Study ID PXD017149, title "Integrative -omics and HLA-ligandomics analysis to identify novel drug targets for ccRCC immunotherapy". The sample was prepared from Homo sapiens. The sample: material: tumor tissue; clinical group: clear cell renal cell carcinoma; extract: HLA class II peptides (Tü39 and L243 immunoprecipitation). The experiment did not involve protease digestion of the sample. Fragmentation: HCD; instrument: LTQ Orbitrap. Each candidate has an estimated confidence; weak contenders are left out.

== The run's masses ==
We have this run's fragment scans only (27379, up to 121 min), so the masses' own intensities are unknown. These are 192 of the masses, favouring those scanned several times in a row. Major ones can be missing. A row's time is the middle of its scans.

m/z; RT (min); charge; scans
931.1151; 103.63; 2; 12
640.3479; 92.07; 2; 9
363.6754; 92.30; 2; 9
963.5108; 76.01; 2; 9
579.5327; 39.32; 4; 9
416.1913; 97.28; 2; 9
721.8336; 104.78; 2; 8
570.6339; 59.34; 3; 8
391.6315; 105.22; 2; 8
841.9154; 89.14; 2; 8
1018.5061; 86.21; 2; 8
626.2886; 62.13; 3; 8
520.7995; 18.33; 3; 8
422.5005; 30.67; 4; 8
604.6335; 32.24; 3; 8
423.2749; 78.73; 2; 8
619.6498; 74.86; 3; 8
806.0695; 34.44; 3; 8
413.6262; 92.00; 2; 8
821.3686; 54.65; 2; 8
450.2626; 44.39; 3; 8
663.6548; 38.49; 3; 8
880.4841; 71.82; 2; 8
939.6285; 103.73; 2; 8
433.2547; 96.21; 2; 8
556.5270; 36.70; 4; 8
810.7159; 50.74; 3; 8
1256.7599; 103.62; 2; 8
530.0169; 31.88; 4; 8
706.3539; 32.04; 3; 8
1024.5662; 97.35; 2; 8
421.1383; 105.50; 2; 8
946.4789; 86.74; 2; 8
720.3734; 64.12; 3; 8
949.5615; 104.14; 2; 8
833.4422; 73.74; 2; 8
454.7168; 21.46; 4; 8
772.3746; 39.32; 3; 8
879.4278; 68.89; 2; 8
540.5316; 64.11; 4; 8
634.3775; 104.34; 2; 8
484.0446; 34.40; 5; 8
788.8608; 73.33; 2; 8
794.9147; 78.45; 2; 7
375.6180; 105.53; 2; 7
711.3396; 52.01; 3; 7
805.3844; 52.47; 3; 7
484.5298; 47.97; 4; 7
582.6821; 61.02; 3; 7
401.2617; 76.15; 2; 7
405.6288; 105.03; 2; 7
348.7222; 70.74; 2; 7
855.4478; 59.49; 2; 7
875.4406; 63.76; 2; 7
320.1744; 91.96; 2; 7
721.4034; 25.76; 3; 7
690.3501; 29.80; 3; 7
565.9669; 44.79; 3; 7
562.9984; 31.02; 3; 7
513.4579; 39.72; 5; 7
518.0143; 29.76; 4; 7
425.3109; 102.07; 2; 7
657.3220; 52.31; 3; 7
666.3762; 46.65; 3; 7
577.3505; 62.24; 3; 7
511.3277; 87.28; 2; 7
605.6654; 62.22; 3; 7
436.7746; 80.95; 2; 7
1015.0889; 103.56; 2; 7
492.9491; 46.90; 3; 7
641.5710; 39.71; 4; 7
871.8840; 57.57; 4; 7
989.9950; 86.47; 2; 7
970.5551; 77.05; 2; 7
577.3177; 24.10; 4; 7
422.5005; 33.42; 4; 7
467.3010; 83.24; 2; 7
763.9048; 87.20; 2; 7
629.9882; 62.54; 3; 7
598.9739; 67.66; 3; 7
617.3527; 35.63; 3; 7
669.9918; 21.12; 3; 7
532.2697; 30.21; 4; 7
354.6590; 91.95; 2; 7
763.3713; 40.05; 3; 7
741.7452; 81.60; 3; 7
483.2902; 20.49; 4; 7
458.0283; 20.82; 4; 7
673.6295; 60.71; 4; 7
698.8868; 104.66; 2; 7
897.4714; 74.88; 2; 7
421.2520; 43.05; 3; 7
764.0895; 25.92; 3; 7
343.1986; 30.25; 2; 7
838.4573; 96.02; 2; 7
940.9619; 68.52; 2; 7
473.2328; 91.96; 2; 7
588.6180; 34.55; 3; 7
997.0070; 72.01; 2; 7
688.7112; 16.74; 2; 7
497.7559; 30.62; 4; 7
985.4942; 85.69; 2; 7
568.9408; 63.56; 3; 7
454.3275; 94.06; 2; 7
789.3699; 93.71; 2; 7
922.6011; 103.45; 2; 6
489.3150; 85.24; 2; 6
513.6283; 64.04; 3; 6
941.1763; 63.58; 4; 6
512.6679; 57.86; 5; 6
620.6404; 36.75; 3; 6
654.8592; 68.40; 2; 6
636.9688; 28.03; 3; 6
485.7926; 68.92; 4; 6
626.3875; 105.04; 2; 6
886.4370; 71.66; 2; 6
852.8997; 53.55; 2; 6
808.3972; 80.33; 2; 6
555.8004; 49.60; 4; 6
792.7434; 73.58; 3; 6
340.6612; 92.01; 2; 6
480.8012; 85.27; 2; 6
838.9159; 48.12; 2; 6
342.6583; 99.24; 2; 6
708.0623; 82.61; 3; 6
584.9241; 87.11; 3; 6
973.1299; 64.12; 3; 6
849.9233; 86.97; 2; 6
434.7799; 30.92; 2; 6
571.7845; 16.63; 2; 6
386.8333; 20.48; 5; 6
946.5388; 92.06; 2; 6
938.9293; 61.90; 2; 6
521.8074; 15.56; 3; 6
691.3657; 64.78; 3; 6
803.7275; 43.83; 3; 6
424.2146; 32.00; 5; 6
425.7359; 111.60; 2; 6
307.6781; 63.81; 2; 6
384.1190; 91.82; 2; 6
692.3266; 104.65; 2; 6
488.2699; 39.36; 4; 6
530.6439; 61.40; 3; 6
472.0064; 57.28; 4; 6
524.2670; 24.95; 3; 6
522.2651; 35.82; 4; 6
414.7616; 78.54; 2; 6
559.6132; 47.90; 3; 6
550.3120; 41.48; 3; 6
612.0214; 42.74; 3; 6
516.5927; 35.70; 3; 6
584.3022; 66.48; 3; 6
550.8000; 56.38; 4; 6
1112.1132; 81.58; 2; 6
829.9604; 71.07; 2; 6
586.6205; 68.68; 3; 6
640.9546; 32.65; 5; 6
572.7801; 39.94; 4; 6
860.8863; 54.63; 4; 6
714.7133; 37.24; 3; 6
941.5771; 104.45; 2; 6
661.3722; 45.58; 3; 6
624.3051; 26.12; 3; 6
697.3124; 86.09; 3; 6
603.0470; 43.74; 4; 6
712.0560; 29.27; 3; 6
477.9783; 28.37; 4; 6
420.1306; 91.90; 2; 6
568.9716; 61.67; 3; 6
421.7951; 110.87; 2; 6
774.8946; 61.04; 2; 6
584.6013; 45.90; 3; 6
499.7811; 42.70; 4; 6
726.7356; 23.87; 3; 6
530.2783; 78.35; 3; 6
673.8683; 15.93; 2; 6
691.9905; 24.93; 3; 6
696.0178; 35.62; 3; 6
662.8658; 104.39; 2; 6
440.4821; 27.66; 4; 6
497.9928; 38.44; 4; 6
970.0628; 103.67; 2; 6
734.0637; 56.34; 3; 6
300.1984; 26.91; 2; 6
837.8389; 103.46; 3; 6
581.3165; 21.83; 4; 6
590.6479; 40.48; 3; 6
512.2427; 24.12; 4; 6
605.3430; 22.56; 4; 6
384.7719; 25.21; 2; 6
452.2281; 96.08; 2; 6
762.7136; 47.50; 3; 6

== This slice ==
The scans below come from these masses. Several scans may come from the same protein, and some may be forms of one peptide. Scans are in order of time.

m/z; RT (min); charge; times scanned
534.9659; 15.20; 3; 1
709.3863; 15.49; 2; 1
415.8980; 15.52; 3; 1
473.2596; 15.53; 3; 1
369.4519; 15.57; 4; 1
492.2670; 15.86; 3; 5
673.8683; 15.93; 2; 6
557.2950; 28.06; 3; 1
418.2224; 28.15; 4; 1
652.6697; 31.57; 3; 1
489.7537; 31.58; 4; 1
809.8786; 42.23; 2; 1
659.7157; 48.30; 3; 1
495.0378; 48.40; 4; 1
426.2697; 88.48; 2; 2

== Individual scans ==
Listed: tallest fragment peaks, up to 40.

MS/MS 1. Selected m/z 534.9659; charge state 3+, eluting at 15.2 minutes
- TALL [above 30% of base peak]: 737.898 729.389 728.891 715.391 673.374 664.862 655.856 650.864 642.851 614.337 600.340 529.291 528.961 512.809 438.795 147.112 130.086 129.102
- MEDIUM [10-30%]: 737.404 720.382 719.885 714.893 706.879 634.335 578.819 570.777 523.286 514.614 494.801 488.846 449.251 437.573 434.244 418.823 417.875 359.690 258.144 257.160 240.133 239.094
Candidate: GGGYRARPAKAAATQK
Confidence: 0.90
Other candidates: none found
Annotation: y1-H2O 129.10; y1-NH3 130.09; y1 147.11; y2-H2O 257.16; y2-NH3 258.14; b7++ 359.69; precursor-H2O+++ 528.96; precursor-NH3+++ 529.29; b12++ 578.82; b13++ 614.34; b14-H2O++ 655.86; b14++ 664.86; b15-H2O++ 719.89; b15-NH3++ 720.38; b15++ 728.89; b15++ isotope 729.39

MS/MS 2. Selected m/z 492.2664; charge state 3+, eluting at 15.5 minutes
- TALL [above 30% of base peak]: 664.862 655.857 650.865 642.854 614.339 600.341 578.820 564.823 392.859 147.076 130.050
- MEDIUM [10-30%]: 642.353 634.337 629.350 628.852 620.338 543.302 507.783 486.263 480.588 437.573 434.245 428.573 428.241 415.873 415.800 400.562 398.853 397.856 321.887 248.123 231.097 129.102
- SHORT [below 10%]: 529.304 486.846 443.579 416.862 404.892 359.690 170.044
Compared with scan 1, the neutral mass is about 128.10 Da lighter. The peaks in common include scan 1's b7++, b12++, b13++ and b14++.
Candidate: GGGYRARPAKAAATQ
Confidence: 0.90
Other candidates: none found
Annotation: y1-NH3 130.05; y1 147.08; y2-NH3 231.10; y2 248.12; b7++ 359.69; precursor-H2O+++ 486.26; b10++ 507.78; b11++ 543.30; b12++ 578.82; b13++ 614.34; y7-H2O 642.35; b14-H2O++ 655.86; b14++ 664.86

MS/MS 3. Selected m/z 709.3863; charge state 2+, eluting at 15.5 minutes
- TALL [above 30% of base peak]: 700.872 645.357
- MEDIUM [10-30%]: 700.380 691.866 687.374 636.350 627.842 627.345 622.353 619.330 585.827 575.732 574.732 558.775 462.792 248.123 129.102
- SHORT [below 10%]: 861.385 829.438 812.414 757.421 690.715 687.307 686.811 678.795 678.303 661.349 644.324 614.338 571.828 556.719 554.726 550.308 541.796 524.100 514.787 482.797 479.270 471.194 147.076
Relative to scan 2, the neutral mass is about 57.02 Da lighter. Shared peaks include that scan's y1 and y2. Moved by the same mass, divided by the ion's charge: that scan's b10++ to 479.27 (b9++ here), b11++ to 514.79 (b10++ here), b12++ to 550.31 (b11++ here), b13++ to 585.83 (b12++ here), b14++ to 636.35 (b13++ here).
Candidate: GGYRARPAKAAATQ
Confidence: 0.99
Other candidates: none found
Annotation: y1 147.08; y2 248.12; b9++ 479.27; b10++ 514.79; b11-NH3++ 541.80; b11++ 550.31; b12++ 585.83; b13-H2O++ 627.35; b13-NH3++ 627.84; b13++ 636.35; b6-NH3 644.32; b6 661.35; precursor-H2O++ 700.38; precursor-NH3++ 700.87; y8 757.42; b8-NH3 812.41; b8 829.44

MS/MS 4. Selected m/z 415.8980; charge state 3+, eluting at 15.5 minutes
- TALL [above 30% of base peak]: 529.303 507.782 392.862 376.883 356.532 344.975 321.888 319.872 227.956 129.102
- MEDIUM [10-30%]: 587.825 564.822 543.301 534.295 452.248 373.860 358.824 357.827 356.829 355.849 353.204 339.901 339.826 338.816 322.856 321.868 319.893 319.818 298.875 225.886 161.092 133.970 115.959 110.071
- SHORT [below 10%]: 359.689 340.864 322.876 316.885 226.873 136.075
Against scan 2, the neutral mass is about 229.11 Da lighter. Shared peaks include scan 2's b7++, b10++ and b11++.
Candidate: GGGYRARPAKAAA
Confidence: 0.90
Other candidates: none found
Annotation: immonium Y 136.08; y2 161.09; b7++ 359.69; b10++ 507.78; y10-NH3++ 529.30; b11-H2O++ 534.30; b11++ 543.30

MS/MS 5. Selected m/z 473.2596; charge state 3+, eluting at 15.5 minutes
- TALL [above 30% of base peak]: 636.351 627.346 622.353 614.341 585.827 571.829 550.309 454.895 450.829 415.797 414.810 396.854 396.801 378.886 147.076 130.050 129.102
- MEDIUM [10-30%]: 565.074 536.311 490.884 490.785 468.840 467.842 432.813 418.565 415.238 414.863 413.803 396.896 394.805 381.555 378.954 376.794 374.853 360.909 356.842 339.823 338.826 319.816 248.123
Same neutral mass as scan 3, in a different charge state and at about the same time. Shared peaks include scan 3's b11++, b12++, b13++, y1 and y2.
Candidate: GGYRARPAKAAATQ
Confidence: 0.60
Other candidates: none found
Annotation: y1-NH3 130.05; y1 147.08; y2 248.12; b11++ 550.31; b12++ 585.83; b13-H2O++ 627.35; b13++ 636.35

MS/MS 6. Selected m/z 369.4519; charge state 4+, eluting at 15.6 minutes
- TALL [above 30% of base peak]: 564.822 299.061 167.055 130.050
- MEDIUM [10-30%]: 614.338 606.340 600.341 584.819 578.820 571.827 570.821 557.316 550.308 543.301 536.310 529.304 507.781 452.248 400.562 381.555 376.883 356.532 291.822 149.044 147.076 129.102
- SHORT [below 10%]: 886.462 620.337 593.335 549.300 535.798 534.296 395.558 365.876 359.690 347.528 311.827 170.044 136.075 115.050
The same neutral mass as scan 2, at another charge and at about the same time. Recurring here: that scan's b7++, b10++, b11++, b12++, b13++ and y1.
Candidate: GGGYRARPAKAAATQ
Confidence: 0.99
Other candidates: none found
Annotation: b2 115.05; y1-NH3 130.05; immonium Y 136.08; y1 147.08; b7++ 359.69; b10++ 507.78; b11-H2O++ 534.30; b11++ 543.30; b12++ 578.82; b13++ 614.34; b9 886.46

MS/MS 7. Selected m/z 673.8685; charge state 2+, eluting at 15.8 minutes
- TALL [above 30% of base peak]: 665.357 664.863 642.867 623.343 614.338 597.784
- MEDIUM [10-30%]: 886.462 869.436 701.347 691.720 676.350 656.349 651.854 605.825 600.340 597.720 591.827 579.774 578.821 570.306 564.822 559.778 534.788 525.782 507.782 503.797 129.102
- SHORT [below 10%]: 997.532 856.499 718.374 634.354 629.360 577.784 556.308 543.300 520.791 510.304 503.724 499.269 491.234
Against scan 2, the neutral mass is about 128.05 Da lighter. The peaks in common include that scan's b10++, b11++, b12++ and b13++.
Candidate: GGGYRARPAKAAAT
Confidence: 0.99
Other candidates: none found
Annotation: b5 491.23; b10-NH3++ 499.27; b10++ 507.78; int. PAKAAA 510.30; b11-NH3++ 534.79; b11++ 543.30; b12-NH3++ 570.31; b12++ 578.82; b13-NH3++ 605.83; b13++ 614.34; y7 629.36; precursor-H2O++ 664.86; precursor-NH3++ 665.36; b7-NH3 701.35; b7 718.37; y9 856.50; b9-NH3 869.44; b9 886.46; b10-NH3 997.53

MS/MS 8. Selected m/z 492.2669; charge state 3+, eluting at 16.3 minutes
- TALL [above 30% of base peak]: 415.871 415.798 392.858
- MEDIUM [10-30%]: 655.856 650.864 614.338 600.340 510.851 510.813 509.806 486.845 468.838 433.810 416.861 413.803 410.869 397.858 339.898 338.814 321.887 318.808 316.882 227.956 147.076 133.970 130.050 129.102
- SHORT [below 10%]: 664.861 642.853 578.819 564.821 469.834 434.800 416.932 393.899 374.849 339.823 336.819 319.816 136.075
Same neutral mass as scan 6, in a different charge state. The peaks in common include that scan's b12++, b13++ and y1.
Candidate: GGGYRARPAKAAATQ
Confidence: 0.60
Other candidates: none found
Annotation: y1-NH3 130.05; immonium Y 136.08; y1 147.08; b12++ 578.82; b13++ 614.34; b14-H2O++ 655.86; b14++ 664.86

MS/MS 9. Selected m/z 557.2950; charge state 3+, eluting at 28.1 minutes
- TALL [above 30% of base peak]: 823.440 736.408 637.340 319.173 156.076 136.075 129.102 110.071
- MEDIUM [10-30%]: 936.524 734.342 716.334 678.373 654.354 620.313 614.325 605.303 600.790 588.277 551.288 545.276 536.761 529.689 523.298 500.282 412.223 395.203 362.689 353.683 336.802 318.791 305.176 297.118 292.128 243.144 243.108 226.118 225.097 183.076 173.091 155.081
Candidate: EANKYQISVNKYRG
Confidence: 0.99
Other candidates: none found
Annotation: immonium Y 136.08; a2 173.09; b2-H2O 183.08; int. NK 243.14; int. YQ 292.13; b3-H2O 297.12; y5++ 319.17; y3 395.20; y7++ 412.22; y4 523.30; precursor-H2O+++ 551.29; b5-H2O 588.28; y10++ 614.33; y5-NH3 620.31; y5 637.34; y11++ 678.37; b6-H2O 716.33; b6 734.34; y6 736.41; y7 823.44; y8 936.52

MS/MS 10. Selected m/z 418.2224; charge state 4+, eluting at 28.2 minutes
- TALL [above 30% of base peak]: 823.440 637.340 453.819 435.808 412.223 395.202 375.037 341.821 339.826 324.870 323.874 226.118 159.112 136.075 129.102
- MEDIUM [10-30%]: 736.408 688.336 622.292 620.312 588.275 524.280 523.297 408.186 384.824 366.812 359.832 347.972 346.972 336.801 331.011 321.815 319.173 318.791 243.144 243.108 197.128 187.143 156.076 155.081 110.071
Same neutral mass as scan 9, in a different charge state and at about the same time. The peaks in common include that scan's y3, y4, y5, y5++, y6, y7 and y7++.
Candidate: EANKYQISVNKYRG
Confidence: 0.90
Other candidates: none found
Annotation: immonium Y 136.08; y5++ 319.17; y3 395.20; y7++ 412.22; y4 523.30; y9-NH3++ 524.28; b5-H2O 588.28; y5-NH3 620.31; y5 637.34; y6 736.41; y7 823.44

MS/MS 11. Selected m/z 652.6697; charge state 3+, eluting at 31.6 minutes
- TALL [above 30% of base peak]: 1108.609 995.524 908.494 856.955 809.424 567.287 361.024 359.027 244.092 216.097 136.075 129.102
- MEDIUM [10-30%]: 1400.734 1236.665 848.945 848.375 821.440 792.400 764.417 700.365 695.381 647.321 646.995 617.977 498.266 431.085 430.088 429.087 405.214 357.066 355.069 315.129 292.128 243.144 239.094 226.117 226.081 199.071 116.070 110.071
Candidate: NEANKYQISVNKYRGTA
Confidence: 0.99
Other candidates: none found
Annotation: immonium Y 136.08; a2 216.10; b2-H2O 226.08; int. NK 243.14; b2 244.09; int. YQ 292.13; b3 315.13; y7++ 405.21; y9++ 498.27; y5 567.29; precursor-NH3+++ 647.00; y6 695.38; y12++ 700.37; y13++ 764.42; y7-NH3 792.40; y7 809.42; y14++ 821.44; y15++ 856.96; y8 908.49; y9 995.52; y10 1108.61; y11 1236.67

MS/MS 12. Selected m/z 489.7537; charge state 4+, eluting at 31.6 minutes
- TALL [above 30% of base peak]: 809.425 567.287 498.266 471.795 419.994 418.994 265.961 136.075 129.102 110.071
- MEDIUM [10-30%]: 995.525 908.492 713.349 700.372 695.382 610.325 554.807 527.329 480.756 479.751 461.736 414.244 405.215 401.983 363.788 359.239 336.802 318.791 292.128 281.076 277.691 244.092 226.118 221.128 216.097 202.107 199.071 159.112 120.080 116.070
The same neutral mass as scan 11, at another charge and at about the same time. Shared peaks include scan 11's y5, y6, y7, y7++, y8, y9, y9++ and y12++.
Candidate: NEANKYQISVNKYRGTA
Confidence: 0.99
Other candidates: none found
Annotation: immonium Y 136.08; a2 216.10; b2 244.09; y7++ 405.22; y9++ 498.27; y10++ 554.81; y5 567.29; y11-NH3++ 610.33; y6 695.38; y12++ 700.37; y7 809.43; y8 908.49; y9 995.53

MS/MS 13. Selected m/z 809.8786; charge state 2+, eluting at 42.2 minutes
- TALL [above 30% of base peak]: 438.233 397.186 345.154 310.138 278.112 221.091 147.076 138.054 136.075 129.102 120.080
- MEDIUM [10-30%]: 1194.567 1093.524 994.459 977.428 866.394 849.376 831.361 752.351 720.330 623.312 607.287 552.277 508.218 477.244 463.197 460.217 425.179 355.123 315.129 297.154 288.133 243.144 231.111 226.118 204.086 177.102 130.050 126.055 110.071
Candidate: YGGFTVQNEANKYQ
Confidence: 0.99
Other candidates: none found
Annotation: immonium F 120.08; y1-NH3 130.05; immonium Y 136.08; y1 147.08; b2 221.09; int. NK 243.14; b3 278.11; y2 310.14; int. NEA 315.13; a4 397.19; b4 425.18; y3 438.23; int. ANKY 477.24; b5-H2O 508.22; y4 552.28; b6-H2O 607.29; y5 623.31; y6 752.35; y7 866.39; y8-NH3 977.43; y8 994.46; y9 1093.52; y10 1194.57

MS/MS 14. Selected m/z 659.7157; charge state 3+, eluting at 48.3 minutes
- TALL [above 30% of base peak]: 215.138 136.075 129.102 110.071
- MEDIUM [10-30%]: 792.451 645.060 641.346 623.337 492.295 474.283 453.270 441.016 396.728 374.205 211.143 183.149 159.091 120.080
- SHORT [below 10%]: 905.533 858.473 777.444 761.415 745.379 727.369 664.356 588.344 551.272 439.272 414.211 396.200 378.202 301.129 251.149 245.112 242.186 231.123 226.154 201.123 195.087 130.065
Candidate: LKHYLHIIENKPLYPV
Confidence: 0.90
Other candidates: none found
Annotation: immonium H 110.07; immonium Y 136.08; y2 215.14; b2 242.19; int. PLY 374.21; y3 378.20; b6++ 396.73; int. HYL 414.21; b7++ 453.27; int. HYLH 551.27; y5 588.34; b6 792.45; b7 905.53

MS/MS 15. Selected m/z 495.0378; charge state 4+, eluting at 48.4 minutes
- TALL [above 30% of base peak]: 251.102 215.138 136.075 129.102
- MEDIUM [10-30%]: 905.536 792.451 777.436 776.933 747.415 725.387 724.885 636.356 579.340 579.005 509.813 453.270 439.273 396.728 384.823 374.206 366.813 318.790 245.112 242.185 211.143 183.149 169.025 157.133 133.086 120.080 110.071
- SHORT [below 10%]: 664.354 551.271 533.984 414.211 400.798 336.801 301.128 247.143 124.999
Same neutral mass as scan 14, at another charge and at about the same time. Recurring here: scan 14's b2, b6, b6++, b7, b7++ and y2.
Candidate: LKHYLHIIENKPLYPV
Confidence: 0.90
Other candidates: none found
Annotation: immonium H 110.07; immonium Y 136.08; y2 215.14; b2 242.19; int. PLY 374.21; b6++ 396.73; int. HYL 414.21; b7++ 453.27; b8++ 509.81; b13+++ 533.98; int. HYLH 551.27; b6 792.45; b7 905.54

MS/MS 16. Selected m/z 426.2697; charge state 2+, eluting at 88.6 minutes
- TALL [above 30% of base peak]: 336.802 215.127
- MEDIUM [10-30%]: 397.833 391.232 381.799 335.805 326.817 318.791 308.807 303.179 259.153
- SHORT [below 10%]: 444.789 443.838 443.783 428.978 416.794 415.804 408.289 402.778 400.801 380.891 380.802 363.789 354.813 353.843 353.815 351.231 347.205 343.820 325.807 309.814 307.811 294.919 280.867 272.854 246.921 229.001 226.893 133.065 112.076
Candidate: not identified

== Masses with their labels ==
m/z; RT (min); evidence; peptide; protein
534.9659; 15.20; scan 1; GGGYRARPAKAAATQK; FGB
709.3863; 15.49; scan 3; GGYRARPAKAAATQ; FGB
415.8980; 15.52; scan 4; GGGYRARPAKAAA; FGB
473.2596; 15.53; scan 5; GGYRARPAKAAATQ (uncertain); FGB, if the peptide is right
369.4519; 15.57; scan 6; GGGYRARPAKAAATQ; FGB
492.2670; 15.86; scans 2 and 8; GGGYRARPAKAAATQ; FGB
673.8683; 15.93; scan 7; GGGYRARPAKAAAT; FGB
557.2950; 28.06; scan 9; EANKYQISVNKYRG; FGB
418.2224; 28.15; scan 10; EANKYQISVNKYRG; FGB
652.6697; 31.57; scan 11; NEANKYQISVNKYRGTA; FGB
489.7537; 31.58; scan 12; NEANKYQISVNKYRGTA; FGB
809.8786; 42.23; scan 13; YGGFTVQNEANKYQ; FGB
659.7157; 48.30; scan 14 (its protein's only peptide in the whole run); LKHYLHIIENKPLYPV; FARSB (rests on one peptide)
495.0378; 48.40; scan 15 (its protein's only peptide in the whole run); LKHYLHIIENKPLYPV; FARSB (rests on one peptide)
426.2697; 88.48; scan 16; unknown; -

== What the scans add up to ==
- Scans 1, 2, 3, 4, 6, 7, 9, 10, 11, 12 and 13: 8 peptides of Fibrinogen beta chain (FGB, P02675). These scans cover residues 68-83 and 356-379 of its 491 residues. Scans 5 and 8 may belong here too.